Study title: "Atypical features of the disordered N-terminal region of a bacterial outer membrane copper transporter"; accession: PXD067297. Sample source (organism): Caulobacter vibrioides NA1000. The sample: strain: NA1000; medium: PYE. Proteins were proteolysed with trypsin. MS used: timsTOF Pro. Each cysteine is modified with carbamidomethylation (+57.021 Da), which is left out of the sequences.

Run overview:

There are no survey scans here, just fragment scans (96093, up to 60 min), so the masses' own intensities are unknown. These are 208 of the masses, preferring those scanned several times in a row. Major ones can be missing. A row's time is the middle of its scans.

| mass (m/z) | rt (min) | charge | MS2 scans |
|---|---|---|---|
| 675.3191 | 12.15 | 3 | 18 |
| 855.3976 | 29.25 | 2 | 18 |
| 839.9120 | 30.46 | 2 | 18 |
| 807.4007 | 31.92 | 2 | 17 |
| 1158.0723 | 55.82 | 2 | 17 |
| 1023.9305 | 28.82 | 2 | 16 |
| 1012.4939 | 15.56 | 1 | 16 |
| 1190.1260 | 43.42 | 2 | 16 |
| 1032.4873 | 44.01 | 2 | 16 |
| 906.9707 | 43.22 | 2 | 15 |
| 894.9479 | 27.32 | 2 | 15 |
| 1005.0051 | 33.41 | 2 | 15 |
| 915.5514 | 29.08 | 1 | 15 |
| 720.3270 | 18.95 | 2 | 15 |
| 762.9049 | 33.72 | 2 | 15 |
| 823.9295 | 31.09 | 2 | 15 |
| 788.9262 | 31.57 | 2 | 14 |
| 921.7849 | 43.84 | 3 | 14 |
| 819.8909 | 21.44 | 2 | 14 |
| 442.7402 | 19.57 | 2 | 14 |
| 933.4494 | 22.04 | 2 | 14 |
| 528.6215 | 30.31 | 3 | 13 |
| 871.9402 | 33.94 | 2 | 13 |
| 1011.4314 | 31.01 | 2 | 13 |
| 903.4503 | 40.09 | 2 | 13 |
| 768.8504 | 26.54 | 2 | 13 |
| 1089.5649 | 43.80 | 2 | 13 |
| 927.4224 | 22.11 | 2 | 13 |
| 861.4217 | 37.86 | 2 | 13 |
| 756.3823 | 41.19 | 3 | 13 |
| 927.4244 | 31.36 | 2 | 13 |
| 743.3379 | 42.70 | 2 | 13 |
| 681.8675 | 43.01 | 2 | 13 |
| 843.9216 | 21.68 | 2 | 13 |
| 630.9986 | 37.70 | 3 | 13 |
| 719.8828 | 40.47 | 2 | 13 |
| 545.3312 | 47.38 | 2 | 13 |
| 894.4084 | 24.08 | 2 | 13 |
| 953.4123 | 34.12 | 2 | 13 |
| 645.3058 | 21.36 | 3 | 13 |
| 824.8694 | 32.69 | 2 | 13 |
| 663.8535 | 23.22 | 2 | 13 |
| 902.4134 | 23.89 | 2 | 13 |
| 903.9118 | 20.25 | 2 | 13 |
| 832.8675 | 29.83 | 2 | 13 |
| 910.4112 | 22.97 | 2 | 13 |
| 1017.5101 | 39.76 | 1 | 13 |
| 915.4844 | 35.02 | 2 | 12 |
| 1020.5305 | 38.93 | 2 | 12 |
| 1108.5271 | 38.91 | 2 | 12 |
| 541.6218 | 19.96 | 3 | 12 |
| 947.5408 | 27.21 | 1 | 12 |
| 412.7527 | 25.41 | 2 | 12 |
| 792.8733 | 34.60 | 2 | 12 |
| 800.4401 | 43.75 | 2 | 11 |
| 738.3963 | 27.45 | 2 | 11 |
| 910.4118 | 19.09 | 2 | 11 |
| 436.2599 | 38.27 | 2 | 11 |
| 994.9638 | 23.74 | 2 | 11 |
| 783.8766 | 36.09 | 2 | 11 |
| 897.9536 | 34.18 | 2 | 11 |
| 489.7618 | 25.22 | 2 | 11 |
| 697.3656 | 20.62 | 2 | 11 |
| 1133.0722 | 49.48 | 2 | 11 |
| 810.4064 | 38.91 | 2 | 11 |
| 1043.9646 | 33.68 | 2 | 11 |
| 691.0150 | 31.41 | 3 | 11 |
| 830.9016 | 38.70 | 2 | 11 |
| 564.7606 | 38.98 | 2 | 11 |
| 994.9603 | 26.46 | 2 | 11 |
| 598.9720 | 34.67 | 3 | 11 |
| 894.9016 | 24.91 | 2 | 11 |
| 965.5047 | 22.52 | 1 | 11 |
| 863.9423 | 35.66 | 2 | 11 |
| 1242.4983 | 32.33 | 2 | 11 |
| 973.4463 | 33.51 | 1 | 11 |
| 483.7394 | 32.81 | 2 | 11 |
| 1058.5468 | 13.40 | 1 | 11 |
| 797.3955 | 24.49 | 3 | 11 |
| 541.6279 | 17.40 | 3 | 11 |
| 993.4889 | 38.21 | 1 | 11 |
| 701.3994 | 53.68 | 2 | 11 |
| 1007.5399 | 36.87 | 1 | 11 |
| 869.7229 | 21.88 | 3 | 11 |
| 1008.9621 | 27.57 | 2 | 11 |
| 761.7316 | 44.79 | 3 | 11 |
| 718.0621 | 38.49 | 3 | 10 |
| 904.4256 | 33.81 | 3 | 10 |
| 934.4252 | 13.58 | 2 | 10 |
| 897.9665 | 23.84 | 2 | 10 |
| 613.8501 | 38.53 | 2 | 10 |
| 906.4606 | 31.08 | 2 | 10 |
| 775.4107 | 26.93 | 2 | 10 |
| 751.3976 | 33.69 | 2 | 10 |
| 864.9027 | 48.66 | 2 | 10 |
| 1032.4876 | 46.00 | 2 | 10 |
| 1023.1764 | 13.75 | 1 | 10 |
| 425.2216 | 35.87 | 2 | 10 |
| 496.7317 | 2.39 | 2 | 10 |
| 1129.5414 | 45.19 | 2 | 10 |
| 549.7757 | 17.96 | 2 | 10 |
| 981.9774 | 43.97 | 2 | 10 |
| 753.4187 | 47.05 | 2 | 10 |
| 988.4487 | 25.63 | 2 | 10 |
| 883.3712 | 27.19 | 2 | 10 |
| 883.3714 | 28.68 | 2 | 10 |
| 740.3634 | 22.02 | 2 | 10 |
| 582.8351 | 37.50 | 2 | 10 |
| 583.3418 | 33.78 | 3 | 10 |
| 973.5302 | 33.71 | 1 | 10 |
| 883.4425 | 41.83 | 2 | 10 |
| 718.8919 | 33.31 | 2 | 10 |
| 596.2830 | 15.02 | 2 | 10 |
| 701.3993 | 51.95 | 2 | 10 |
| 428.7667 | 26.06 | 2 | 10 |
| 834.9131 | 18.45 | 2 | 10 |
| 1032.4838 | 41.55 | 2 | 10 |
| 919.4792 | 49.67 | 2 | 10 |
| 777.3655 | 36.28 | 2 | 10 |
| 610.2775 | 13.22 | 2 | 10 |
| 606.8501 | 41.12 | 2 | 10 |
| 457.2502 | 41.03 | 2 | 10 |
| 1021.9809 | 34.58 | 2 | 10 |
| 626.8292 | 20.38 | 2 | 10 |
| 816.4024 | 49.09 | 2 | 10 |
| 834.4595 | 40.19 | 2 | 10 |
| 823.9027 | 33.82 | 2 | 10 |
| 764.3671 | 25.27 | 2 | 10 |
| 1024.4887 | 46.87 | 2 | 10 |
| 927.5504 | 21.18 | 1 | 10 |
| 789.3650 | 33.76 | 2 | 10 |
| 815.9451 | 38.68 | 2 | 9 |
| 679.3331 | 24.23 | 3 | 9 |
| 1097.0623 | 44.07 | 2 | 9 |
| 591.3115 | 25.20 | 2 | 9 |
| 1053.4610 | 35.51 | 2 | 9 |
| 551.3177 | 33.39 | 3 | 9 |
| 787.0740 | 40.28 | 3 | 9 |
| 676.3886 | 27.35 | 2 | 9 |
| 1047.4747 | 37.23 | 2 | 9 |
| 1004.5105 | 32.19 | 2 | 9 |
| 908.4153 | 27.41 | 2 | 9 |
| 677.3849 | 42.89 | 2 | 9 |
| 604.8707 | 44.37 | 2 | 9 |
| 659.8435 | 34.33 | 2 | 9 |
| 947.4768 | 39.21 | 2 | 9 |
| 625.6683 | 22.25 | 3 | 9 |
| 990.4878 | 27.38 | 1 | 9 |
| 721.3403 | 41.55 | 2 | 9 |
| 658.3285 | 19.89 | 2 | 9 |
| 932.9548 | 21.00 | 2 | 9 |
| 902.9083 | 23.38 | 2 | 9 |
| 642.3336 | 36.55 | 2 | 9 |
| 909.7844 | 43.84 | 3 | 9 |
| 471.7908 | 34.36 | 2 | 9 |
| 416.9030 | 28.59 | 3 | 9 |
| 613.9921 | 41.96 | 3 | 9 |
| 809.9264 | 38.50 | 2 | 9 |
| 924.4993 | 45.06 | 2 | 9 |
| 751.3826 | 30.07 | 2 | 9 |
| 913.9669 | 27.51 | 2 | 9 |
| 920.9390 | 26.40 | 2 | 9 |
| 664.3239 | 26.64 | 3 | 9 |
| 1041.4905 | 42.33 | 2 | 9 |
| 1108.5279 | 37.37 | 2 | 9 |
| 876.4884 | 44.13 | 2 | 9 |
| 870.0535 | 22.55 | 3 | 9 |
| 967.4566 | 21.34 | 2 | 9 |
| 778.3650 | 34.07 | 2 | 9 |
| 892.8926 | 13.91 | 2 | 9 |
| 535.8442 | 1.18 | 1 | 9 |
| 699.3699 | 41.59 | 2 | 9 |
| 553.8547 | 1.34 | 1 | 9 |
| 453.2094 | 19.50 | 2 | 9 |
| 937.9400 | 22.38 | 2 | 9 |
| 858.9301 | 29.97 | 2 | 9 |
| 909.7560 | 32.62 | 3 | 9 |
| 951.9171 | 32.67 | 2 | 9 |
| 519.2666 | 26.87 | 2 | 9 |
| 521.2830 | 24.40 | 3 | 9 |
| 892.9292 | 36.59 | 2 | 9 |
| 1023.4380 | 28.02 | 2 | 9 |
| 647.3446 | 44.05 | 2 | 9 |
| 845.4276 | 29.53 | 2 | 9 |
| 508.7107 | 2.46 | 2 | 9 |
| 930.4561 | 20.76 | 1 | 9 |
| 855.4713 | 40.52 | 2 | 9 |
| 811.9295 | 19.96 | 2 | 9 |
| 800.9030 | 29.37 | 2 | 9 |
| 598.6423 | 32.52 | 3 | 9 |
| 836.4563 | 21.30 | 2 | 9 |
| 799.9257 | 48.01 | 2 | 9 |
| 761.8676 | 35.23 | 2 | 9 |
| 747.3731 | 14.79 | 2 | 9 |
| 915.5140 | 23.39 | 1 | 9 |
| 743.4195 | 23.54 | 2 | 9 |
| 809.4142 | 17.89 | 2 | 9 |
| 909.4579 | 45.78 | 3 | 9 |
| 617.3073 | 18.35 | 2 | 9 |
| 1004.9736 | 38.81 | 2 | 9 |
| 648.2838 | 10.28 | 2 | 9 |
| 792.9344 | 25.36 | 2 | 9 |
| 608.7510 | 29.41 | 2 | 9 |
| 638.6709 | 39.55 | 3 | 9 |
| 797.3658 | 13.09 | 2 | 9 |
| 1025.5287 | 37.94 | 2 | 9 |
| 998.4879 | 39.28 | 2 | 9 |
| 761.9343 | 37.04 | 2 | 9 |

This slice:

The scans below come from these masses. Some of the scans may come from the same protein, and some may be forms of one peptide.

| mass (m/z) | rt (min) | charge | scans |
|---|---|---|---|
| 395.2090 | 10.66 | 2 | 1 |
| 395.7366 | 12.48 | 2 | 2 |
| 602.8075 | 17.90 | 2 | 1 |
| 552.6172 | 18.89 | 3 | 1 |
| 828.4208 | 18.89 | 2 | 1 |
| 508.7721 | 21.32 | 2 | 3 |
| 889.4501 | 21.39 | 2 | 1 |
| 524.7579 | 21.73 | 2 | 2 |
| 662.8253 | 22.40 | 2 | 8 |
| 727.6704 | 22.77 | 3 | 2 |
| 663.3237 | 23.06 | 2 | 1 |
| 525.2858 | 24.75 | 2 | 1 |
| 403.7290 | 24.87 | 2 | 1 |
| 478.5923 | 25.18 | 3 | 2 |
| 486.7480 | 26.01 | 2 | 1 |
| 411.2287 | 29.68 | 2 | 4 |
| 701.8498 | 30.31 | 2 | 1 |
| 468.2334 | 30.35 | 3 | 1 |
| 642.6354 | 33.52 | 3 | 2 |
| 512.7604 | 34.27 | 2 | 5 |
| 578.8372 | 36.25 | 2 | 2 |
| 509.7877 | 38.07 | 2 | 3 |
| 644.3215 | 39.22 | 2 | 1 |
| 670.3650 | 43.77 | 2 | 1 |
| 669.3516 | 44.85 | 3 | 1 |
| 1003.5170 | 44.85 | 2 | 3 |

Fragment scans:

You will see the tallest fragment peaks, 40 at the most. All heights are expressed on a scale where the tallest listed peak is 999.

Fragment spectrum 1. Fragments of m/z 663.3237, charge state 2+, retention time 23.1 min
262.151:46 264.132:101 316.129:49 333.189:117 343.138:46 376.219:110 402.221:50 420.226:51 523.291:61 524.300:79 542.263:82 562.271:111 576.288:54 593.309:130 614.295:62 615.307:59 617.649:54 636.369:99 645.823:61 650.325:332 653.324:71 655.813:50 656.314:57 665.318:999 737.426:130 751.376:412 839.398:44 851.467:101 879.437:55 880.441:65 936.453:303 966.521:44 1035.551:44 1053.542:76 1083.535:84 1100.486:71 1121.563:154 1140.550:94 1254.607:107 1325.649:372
Fragment assignments: 376.219 is y4 | 523.291 is y5 | 562.271 is y11-NH3 2+ | 636.369 is y6 | 737.426 is y7 | 851.467 is y8 | 1053.542 is y10 | 1140.550 is y11 | 1254.607 is y12 | 1325.649 is precursor
Candidate: ANSSN[+0.9840]NTLFASAK (prob. 50%); else AN[+0.9840]SSNNTLFASAK (prob. 40%)
The peaks do not settle the modification site.

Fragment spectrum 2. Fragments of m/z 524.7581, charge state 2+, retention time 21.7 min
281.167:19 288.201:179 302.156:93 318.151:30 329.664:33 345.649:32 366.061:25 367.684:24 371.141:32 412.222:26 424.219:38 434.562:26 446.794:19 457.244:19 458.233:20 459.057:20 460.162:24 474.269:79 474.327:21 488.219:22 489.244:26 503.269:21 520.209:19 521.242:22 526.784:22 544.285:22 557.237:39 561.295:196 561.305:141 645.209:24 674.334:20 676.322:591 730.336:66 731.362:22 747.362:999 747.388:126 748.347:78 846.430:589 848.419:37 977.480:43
Fragment assignments: 288.201 is y2 | 302.156 is b3 | 329.664 is y6-H2O 2+ | 457.244 is y4-NH3 | 474.269 is y4 | 488.219 is b5 | 489.244 is y9 2+ | 557.237 is b6-H2O | 561.295 is y5 | 676.322 is y6 | 730.336 is y7-NH3 | 747.362 is y7 | 846.430 is y8 | 977.480 is y9
Candidate: AMVADSADLR (prob. 99%)

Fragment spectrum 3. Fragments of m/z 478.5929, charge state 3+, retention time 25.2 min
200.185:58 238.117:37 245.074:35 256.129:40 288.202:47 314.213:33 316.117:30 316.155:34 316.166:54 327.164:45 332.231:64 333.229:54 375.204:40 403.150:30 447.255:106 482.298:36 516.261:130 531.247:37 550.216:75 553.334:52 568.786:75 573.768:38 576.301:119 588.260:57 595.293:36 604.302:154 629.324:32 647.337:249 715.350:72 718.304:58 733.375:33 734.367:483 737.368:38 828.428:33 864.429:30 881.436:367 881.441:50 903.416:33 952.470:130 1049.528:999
Fragment assignments: 238.117 is internal ASP-H2O | 256.129 is internal ASP | 316.166 is internal PAF | 327.164 is internal ASPA | 332.231 is y3 | 447.255 is y4 | 482.298 is b5 | 516.261 is y10-H2O 2+ | 553.334 is b6 | 568.786 is y11 2+ | 576.301 is y5 | 595.293 is y12-H2O 2+ | 604.302 is y12 2+ | 629.324 is y6-H2O | 647.337 is y6 | 734.367 is y7 | 881.436 is y8 | 952.470 is y9 | 1049.528 is y10
Candidate: LIASPAFSAEDKGK (prob. 99%)

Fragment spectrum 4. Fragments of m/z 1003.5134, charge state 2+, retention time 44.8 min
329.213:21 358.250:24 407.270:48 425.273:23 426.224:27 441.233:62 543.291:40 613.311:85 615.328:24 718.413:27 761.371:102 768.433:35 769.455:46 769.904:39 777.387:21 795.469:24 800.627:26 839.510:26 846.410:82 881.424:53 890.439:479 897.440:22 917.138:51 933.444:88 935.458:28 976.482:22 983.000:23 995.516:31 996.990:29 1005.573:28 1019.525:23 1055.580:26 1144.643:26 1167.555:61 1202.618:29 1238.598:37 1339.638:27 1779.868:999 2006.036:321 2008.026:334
Fragment assignments: 407.270 is b4-H2O | 425.273 is b4 | 441.233 is internal PTLE | 761.371 is y7 | 881.424 is y17-H2O 2+ | 890.439 is y17 2+ | 933.444 is y9 | 1055.580 is b10-H2O | 1144.643 is b11 | 1167.555 is y11 | 1238.598 is y12 | 1339.638 is y13 | 1779.868 is y17 | 2006.036 is precursor
Candidate: LIPTLETAYAATSDSDPIK (prob. 90%)

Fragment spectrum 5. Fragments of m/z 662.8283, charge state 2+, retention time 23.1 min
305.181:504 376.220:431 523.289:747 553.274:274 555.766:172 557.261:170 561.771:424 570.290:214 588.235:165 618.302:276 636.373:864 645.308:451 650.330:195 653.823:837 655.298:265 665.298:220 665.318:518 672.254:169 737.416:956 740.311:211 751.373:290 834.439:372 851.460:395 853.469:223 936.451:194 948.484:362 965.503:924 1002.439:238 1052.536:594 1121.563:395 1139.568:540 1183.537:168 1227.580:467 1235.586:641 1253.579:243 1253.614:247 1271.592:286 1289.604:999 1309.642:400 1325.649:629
Fragment assignments: 305.181 is y3 | 376.220 is y4 | 523.289 is y5 | 561.771 is y11-NH3 2+ | 570.290 is y11 2+ | 588.235 is b6 | 618.302 is y12-H2O 2+ | 636.373 is y6 | 653.823 is precursor-H2O 2+ | 672.254 is b7-NH3 | 737.416 is y7 | 834.439 is y8-NH3 | 851.460 is y8 | 948.484 is y9-NH3 | 965.503 is y9 | 1052.536 is y10 | 1121.563 is y11-H2O | 1139.568 is y11 | 1235.586 is y12-H2O | 1253.614 is y12
Candidate: ANSSNNTLFASAK (prob. 99%)
Probable second peptide in the scan: VSGFGQTGPYASR, charge 2, m/z 663.83; its peaks: 650.330 is y6 | 751.373 is y7 | 936.451 is y9 | 1227.580 is y12

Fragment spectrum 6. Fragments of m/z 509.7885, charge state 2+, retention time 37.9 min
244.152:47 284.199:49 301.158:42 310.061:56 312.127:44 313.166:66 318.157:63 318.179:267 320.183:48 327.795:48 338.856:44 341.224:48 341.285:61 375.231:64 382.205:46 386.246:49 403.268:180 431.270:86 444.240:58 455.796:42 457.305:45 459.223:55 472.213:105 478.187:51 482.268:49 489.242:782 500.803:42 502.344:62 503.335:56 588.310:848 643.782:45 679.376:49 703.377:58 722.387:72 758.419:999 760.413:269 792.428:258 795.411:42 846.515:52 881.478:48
Fragment assignments: 284.199 is internal LGL | 318.179 is b3 | 403.268 is a4 | 431.270 is b4 | 472.213 is y5-NH3 | 489.242 is y5 | 588.310 is y6 | 758.419 is y8
Candidate: FLGLVAAN[+0.9840]GR (prob. 30%); else another sequence or form (prob. 70%)

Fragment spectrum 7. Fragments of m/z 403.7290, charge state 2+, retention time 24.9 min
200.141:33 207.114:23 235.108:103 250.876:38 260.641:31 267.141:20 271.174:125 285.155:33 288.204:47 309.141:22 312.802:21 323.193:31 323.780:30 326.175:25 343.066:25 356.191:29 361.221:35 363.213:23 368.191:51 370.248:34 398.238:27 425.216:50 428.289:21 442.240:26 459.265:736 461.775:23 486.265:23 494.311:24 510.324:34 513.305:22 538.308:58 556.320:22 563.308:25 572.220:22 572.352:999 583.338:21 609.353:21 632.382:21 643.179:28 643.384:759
Fragment assignments: 207.114 is a2 | 235.108 is b2 | 271.174 is y2-NH3 | 285.155 is internal IGN | 288.204 is y2 | 356.191 is internal AIGN | 398.238 is internal IGNL | 442.240 is y4-NH3 | 459.265 is y4 | 572.352 is y5 | 643.384 is y6
Candidate: YAIGNLR (prob. 98%)

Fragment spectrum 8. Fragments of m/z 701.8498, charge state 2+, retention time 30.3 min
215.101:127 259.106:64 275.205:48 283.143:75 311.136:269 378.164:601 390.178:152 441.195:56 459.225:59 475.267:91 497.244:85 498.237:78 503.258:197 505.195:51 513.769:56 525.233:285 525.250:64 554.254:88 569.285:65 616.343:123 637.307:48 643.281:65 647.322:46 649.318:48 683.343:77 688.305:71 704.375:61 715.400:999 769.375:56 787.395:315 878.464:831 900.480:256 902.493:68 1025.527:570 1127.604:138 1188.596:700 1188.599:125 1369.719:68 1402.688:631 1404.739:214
Fragment assignments: 215.101 is b2 | 275.205 is y2 | 283.143 is internal YF-CO | 311.136 is internal YF | 378.164 is b3 | 441.195 is internal PEDV | 505.195 is internal YPED | 525.233 is b4 | 688.305 is b5 | 715.400 is y6 | 878.464 is y7 | 1025.527 is y8 | 1188.596 is y9 | 1402.688 is precursor
Candidate: DVYFYPEDVKK (prob. 99%)

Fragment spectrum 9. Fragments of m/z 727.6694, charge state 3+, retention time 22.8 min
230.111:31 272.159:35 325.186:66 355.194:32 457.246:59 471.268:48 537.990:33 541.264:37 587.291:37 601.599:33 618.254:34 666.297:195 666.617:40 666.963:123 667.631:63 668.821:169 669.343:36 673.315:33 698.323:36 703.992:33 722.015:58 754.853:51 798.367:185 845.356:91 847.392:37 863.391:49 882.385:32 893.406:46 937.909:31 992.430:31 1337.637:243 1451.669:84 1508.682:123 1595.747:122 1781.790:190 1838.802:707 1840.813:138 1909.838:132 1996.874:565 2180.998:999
Fragment assignments: 272.159 is b3 | 325.186 is b4-H2O | 457.246 is b6 | 471.268 is y4 | 541.264 is y9 2+ | 666.297 is y20 3+ | 668.821 is y12 2+ | 673.315 is b8 | 703.992 is y21 3+ | 754.853 is y14 2+ | 798.367 is b17 2+ | 845.356 is b10 | 847.392 is y7 | 882.385 is y17-H2O 2+ | 1451.669 is y13 | 1508.682 is y14 | 1595.747 is y15 | 1781.790 is y17 | 1838.802 is b19 | 1909.838 is b20 | 1996.874 is y20 | 2180.998 is precursor
Candidate: AISAGGESGDPASPHFNDQAPR (prob. 99%)

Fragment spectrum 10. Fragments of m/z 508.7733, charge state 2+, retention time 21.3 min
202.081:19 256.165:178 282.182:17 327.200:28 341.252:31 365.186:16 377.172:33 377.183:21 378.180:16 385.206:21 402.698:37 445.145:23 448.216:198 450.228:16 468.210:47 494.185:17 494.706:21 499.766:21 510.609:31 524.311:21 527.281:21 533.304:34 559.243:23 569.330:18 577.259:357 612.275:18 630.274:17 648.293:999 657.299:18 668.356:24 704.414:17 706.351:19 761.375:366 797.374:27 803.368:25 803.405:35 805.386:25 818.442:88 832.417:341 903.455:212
Fragment assignments: 256.165 is b3 | 327.200 is internal AALA | 377.183 is y3 | 385.206 is internal ALAE | 448.216 is y4 | 499.766 is precursor-H2O 2+ | 559.243 is y5-H2O | 569.330 is b6 | 577.259 is y5 | 630.274 is y6-H2O | 648.293 is y6 | 761.375 is y7 | 832.417 is y8 | 903.455 is y9
Candidate: LAALAEASDR (prob. 99%)

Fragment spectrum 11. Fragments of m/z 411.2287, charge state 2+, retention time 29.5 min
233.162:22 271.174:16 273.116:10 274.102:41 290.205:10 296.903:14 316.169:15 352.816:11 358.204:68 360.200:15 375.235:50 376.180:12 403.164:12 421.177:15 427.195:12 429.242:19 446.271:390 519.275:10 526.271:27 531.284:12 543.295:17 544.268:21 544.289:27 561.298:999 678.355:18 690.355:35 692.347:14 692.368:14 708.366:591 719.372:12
Fragment assignments: 233.162 is a2 | 271.174 is y2-NH3 | 274.102 is internal DAS | 358.204 is y3-NH3 | 375.235 is y3 | 429.242 is y4-NH3 | 446.271 is y4 | 544.268 is y5-NH3 | 561.298 is y5 | 690.355 is y6-H2O | 708.366 is y6
Candidate: LFDASLR (prob. 99%)

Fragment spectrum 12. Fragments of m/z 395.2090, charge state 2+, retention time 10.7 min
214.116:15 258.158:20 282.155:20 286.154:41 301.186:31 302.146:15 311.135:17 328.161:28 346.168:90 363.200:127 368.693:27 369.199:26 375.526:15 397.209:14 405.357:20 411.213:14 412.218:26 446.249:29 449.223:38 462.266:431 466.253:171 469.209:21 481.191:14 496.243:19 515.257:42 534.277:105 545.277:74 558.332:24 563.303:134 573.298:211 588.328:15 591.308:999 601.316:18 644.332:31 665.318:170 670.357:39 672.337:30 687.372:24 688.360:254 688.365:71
Fragment assignments: 258.158 is y2-H2O | 346.168 is y3-NH3 | 363.200 is y3 | 462.266 is y4 | 496.243 is b5-H2O | 573.298 is y5-H2O | 591.308 is y5 | 670.357 is y6-H2O | 688.360 is y6
Candidate: TPEVSTR (prob. 99%)

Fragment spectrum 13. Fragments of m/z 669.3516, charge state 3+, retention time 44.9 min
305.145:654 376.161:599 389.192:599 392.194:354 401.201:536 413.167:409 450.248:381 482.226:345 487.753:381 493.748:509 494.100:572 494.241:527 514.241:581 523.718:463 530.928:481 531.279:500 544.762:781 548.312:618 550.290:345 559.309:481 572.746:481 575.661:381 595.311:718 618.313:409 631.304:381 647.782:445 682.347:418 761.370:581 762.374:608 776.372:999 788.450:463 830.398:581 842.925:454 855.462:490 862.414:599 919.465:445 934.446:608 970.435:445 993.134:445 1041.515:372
Fragment assignments: 493.748 is y10-H2O 2+ | 494.241 is y10-NH3 2+ | 559.309 is y5 | 761.370 is y7 | 862.414 is y8
Candidate: LIPTLETAYAATSDSDPIK (prob. 60%); else another sequence or form (prob. 40%)

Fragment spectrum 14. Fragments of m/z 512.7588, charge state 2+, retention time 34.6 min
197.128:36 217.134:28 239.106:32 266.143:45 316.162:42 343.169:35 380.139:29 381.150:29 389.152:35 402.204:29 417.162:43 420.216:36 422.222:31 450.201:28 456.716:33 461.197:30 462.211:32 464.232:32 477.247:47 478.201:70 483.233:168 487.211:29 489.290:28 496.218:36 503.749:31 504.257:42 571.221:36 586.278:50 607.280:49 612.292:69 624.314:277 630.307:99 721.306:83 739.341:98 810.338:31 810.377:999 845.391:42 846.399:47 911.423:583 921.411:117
Fragment assignments: 197.128 is b2-H2O | 316.162 is y2-NH3 | 477.247 is y4 | 503.749 is precursor-H2O 2+ | 624.314 is y5 | 739.341 is y6 | 810.377 is y7 | 911.423 is y8
Candidate: LTADFGSWK (prob. 99%)

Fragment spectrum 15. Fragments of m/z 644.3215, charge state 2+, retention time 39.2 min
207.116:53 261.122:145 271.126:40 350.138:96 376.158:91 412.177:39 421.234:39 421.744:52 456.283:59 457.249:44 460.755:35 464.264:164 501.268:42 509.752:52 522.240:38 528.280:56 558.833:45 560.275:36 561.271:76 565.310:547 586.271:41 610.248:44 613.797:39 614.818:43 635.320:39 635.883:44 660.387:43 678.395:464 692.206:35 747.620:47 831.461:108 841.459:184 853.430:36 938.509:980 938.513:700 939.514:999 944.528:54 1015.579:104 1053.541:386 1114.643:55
Fragment assignments: 207.116 is a2 | 261.122 is internal PY | 350.138 is b3 | 421.234 is y7 2+ | 460.755 is y8-H2O 2+ | 464.264 is y4 | 565.310 is y5 | 610.248 is b5 | 635.320 is precursor-H2O 2+ | 660.387 is y6-H2O | 678.395 is y6 | 841.459 is y7 | 938.509 is y8 | 939.514 is y8 isotope | 1053.541 is y9
Candidate: AYDPYLTAFAR (prob. 99%)

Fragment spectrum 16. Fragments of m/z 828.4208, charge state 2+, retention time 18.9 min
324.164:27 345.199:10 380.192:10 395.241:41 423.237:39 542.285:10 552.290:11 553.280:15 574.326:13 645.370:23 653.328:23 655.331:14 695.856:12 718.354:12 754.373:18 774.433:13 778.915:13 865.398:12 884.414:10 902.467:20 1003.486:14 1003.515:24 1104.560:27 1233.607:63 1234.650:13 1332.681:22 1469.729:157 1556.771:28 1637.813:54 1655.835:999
Fragment assignments: 324.164 is b3 | 395.241 is a4 | 423.237 is b4 | 574.326 is y5 | 645.370 is y6 | 653.328 is b6 | 754.373 is b7 | 865.398 is b8-H2O | 902.467 is y8 | 1003.515 is y9 | 1104.560 is y10 | 1233.607 is y11 | 1332.681 is y12 | 1469.729 is y13 | 1556.771 is y14 | 1655.835 is precursor
Candidate: VSHVETTEQATNALR (prob. 99%)

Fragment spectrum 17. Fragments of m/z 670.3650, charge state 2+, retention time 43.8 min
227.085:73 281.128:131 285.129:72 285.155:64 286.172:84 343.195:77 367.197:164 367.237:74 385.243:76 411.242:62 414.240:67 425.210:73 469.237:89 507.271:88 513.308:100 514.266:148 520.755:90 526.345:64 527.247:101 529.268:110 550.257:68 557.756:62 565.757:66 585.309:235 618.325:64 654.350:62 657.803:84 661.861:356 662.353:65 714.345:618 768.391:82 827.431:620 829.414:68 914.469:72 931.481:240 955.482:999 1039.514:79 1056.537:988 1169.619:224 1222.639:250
Fragment assignments: 343.195 is internal LTQ | 367.197 is y3 | 367.237 is b4-H2O | 385.243 is b4 | 469.237 is y8-H2O 2+ | 513.308 is b5 | 514.266 is y4 | 585.309 is y5 | 661.861 is precursor-NH3 2+ | 714.345 is y6 | 827.431 is y7 | 955.482 is y8 | 1039.514 is y9-NH3 | 1056.537 is y9 | 1169.619 is y10 | 1222.639 is y11-H2O
Candidate: VALTQLEAFYGK (prob. 99%)

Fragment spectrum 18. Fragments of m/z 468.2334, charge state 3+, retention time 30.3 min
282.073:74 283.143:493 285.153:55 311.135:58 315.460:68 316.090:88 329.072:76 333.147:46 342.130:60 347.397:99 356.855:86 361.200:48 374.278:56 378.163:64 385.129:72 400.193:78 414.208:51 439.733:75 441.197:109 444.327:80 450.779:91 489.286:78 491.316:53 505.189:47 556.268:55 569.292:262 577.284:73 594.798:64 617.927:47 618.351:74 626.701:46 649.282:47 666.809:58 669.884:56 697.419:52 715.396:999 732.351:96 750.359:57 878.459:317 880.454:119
The same neutral mass as scan 8, in a different charge state and at about the same time. Recurring here: scan 8's b3, y6 and y7.
Fragment assignments: 342.130 is internal PED | 374.278 is y3 | 378.163 is b3 | 439.733 is y7 2+ | 441.197 is internal PEDV | 505.189 is internal YPED | 569.292 is internal PEDVK | 594.798 is y9 2+ | 715.396 is y6 | 878.459 is y7
Candidate: DVYFYPEDVKK (prob. 99%)

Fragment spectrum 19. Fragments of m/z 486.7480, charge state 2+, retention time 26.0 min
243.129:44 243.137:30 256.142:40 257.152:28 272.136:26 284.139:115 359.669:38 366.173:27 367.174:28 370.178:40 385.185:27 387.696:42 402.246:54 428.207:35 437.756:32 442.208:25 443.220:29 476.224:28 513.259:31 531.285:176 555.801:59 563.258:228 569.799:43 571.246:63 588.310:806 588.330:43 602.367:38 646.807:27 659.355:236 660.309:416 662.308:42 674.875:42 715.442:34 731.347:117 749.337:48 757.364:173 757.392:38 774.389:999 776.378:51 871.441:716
Fragment assignments: 256.142 is internal PW-CO | 272.136 is y2-NH3 | 284.139 is internal PW | 367.174 is b3-H2O | 385.185 is b3 | 387.696 is y6 2+ | 402.246 is y3 | 442.208 is b4 | 531.285 is y4 | 571.246 is b5 | 588.310 is y5 | 757.364 is y6-NH3 | 774.389 is y6 | 871.441 is y7
Candidate: TPWGEINR (prob. 99%)
Probable second peptide in the scan: ELAPSWDR, charge 2, m/z 487.24; its peaks: 476.224 is y3 | 563.258 is y4 | 660.309 is y5 | 731.347 is y6

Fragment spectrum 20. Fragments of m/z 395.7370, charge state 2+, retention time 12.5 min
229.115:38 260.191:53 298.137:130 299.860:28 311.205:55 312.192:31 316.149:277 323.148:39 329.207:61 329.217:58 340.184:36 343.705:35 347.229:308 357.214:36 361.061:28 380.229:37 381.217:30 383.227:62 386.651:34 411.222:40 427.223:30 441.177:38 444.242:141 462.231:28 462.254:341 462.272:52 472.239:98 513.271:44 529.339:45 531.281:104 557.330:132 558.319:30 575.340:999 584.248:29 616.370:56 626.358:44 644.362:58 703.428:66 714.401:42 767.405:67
Fragment assignments: 298.137 is internal LDS-H2O | 311.205 is b3-H2O | 312.192 is b3-NH3 | 316.149 is internal LDS | 329.217 is b3 | 343.705 is y6-NH3 2+ | 347.229 is y3 | 357.214 is internal KLD | 427.223 is b4-NH3 | 444.242 is b4 | 462.254 is y4 | 513.271 is b5-H2O | 531.281 is b5 | 557.330 is y5-H2O | 558.319 is y5-NH3 | 575.340 is y5 | 616.370 is a6 | 626.358 is b6-H2O | 644.362 is b6 | 703.428 is y6
Candidate: SKLDSLK (prob. 99%)

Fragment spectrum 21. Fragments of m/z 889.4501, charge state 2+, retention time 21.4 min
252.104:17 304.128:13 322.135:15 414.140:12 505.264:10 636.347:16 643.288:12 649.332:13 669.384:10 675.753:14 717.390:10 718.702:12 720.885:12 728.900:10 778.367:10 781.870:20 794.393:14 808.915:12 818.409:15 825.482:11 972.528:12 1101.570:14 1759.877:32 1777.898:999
Fragment assignments: 304.128 is b3-H2O | 322.135 is b3 | 505.264 is y5 | 636.347 is y12 2+ | 728.900 is y14 2+ | 825.482 is y8-H2O | 972.528 is y9 | 1101.570 is y10 | 1777.898 is precursor
Candidate: YSAANGIEEKPISAEAK (prob. 90%)

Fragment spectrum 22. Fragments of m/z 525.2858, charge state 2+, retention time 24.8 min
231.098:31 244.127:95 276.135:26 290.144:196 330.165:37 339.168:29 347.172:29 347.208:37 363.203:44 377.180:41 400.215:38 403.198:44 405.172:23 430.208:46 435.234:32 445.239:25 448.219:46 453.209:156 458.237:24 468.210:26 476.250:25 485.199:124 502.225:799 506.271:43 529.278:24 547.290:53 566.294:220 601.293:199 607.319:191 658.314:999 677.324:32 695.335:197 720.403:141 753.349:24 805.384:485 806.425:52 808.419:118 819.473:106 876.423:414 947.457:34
Fragment assignments: 231.098 is b2 | 330.165 is b3 | 435.234 is y3 | 506.271 is y4 | 607.319 is y5 | 720.403 is y6 | 819.473 is y7
Candidate: TEVITAPYR (prob. 90%)
Probable second peptide in the scan: TAAFGVPDDR, charge 2, m/z 524.76; its peaks: 244.127 is b3 | 290.144 is y2 | 405.172 is y3 | 448.219 is b5 | 502.225 is y4 | 547.290 is b6 | 601.293 is y5 | 658.314 is y6 | 805.384 is y7 | 876.423 is y8 | 947.457 is y9

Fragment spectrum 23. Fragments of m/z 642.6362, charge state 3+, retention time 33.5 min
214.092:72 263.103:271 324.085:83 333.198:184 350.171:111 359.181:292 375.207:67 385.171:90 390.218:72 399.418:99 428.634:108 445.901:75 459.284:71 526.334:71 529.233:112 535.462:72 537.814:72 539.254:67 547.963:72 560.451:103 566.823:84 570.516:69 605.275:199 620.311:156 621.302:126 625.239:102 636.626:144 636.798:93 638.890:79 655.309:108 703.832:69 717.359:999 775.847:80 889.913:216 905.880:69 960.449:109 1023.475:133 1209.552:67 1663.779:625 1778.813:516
Fragment assignments: 263.103 is b2 | 333.198 is y2 | 350.171 is y6-H2O 2+ | 359.181 is y6 2+ | 385.171 is internal DPAT | 529.233 is y10-H2O 2+ | 539.254 is b10-NH3 2+ | 605.275 is b11 2+ | 620.311 is y5 | 636.626 is precursor-H2O 3+ | 655.309 is b5 | 717.359 is y6 | 889.913 is y16 2+ | 960.449 is y9 | 1023.475 is b9 | 1209.552 is b11 | 1663.779 is y15 | 1778.813 is y16
Candidate: FDYTKPVDGADPATDWK (prob. 99%)

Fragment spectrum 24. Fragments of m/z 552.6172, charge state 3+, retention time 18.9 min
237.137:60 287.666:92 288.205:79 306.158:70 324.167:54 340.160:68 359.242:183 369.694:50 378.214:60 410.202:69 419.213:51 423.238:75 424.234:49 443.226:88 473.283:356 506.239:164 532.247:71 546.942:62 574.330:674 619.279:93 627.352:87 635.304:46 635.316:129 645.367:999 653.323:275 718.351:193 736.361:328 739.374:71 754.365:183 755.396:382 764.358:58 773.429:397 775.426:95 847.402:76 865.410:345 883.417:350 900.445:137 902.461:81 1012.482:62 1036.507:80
The same neutral mass as scan 16, at another charge and at about the same time. The peaks in common include scan 16's b3, b4, b6, b7, y5, y6 and y8.
Fragment assignments: 287.666 is y5 2+ | 288.205 is y2 | 306.158 is b3-H2O | 324.167 is b3 | 359.242 is y3 | 378.214 is y7-H2O 2+ | 423.238 is b4 | 443.226 is y8-NH3 2+ | 473.283 is y4 | 506.239 is b9 2+ | 546.942 is precursor-NH3 3+ | 574.330 is y5 | 627.352 is y6-H2O | 635.316 is b6-H2O | 645.367 is y6 | 653.323 is b6 | 736.361 is b7-H2O | 754.365 is b7 | 773.429 is y7 | 865.410 is b8-H2O | 883.417 is b8 | 902.461 is y8
Candidate: VSHVETTEQATNALR (prob. 99%)

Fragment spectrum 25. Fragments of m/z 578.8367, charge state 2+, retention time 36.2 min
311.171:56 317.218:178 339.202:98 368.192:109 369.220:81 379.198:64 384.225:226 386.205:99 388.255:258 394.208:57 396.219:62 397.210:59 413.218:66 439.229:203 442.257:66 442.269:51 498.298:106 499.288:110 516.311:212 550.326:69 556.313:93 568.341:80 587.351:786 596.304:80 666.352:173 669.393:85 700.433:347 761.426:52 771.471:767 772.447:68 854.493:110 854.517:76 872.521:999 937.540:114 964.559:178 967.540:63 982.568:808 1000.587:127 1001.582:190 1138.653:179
Fragment assignments: 317.218 is y3 | 368.192 is b4-H2O | 384.225 is internal ALAQ | 386.205 is b4 | 388.255 is y4 | 439.229 is b5-H2O | 499.288 is y5-NH3 | 516.311 is y5 | 550.326 is y11 2+ | 587.351 is y6 | 700.433 is y7 | 771.471 is y8 | 854.517 is y9-H2O | 872.521 is y9 | 982.568 is y10-H2O | 1000.587 is y10
Candidate: GVQTALAQALGK (prob. 99%)

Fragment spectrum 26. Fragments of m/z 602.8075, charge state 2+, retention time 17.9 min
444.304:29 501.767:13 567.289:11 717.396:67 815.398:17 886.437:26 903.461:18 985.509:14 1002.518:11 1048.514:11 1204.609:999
Against scan 2, this peptide measures about 156.10 Da heavier. Shifted by that mass, divided by the ion's charge: that scan's y2 to 444.304 (y3 here), y5 to 717.396 (y6 here), y7 to 903.461 (y8 here), y9 2+ to 567.289 (y10 2+ here).
Fragment assignments: 444.304 is y3 | 501.767 is y9 2+ | 567.289 is y10 2+ | 717.396 is y6 | 815.398 is y7-NH3 | 886.437 is y8-NH3 | 903.461 is y8 | 985.509 is y9-NH3 | 1204.609 is precursor
Candidate: AMVADSADLRR (prob. 99%)

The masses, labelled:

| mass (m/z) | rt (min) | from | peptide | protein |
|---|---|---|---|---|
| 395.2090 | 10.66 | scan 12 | TPEVSTR | atpH |
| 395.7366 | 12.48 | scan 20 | SKLDSLK | atpH |
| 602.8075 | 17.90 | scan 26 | AMVADSADLRR | atpH |
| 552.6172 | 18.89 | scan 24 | VSHVETTEQATNALR | flbD |
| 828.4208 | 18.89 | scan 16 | VSHVETTEQATNALR | flbD |
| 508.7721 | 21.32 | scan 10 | LAALAEASDR | Chitooligosaccharide deacetylase (A0A0H3C7H9) |
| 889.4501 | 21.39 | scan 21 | YSAANGIEEKPISAEAK | flbD |
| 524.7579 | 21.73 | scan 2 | AMVADSADLR | atpH |
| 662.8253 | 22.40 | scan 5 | ANSSNNTLFASAK | Chitooligosaccharide deacetylase (A0A0H3C7H9) |
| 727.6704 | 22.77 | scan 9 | AISAGGESGDPASPHFNDQAPR | Chitooligosaccharide deacetylase (A0A0H3C7H9) |
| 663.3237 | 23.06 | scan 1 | ANSSN[+0.9840]NTLFASAK (site uncertain) | Chitooligosaccharide deacetylase (A0A0H3C7H9) |
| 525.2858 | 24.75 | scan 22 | TEVITAPYR | Chitooligosaccharide deacetylase (A0A0H3C7H9) |
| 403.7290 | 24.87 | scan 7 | YAIGNLR | Chitooligosaccharide deacetylase (A0A0H3C7H9) |
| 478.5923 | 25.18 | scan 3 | LIASPAFSAEDKGK | atpH |
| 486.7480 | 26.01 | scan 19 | TPWGEINR | Chitooligosaccharide deacetylase (A0A0H3C7H9) |
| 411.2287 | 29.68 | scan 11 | LFDASLR | atpH |
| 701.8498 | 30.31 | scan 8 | DVYFYPEDVKK | Chitooligosaccharide deacetylase (A0A0H3C7H9) |
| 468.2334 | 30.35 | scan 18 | DVYFYPEDVKK | Chitooligosaccharide deacetylase (A0A0H3C7H9) |
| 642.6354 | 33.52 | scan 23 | FDYTKPVDGADPATDWK | Chitooligosaccharide deacetylase (A0A0H3C7H9) |
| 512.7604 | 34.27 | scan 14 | LTADFGSWK | Chitooligosaccharide deacetylase (A0A0H3C7H9) |
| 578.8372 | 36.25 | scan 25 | GVQTALAQALGK | atpH |
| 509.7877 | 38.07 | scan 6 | FLGLVAAN[+0.9840]GR (only a guess) | atpH, if the peptide is right |
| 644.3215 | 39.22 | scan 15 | AYDPYLTAFAR | Chitooligosaccharide deacetylase (A0A0H3C7H9) |
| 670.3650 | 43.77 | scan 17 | VALTQLEAFYGK | Chitooligosaccharide deacetylase (A0A0H3C7H9) |
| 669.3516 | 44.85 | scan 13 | LIPTLETAYAATSDSDPIK (uncertain) | Chitooligosaccharide deacetylase (A0A0H3C7H9), if the peptide is right |
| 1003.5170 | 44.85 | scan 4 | LIPTLETAYAATSDSDPIK | Chitooligosaccharide deacetylase (A0A0H3C7H9) |

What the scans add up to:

- Scans 1, 4, 5, 7, 8, 9, 10, 14, 15, 17, 18, 19, 22 and 23: 12 peptides of Chitooligosaccharide deacetylase (CCNA_01180, A0A0H3C7H9). These scans cover residues 167-178, 297-305, 370-382, 400-416, 491-520, 583-609 and 676-715 of its 725 residues. Scan 13 may belong here too.
- Scans 2, 3, 11, 12, 20, 25 and 26: 7 peptides of ATP synthase subunit delta (atpH, B8H5I3). These scans cover residues 40-64, 130-148 and 165-178 of its 184 residues. Scan 6 may belong here too.
- Scans 16, 21 and 24: 2 peptides of Transcriptional regulatory protein FlbD (flbD, P17899). These scans cover residues 27-41 and 309-325 of its 455 residues.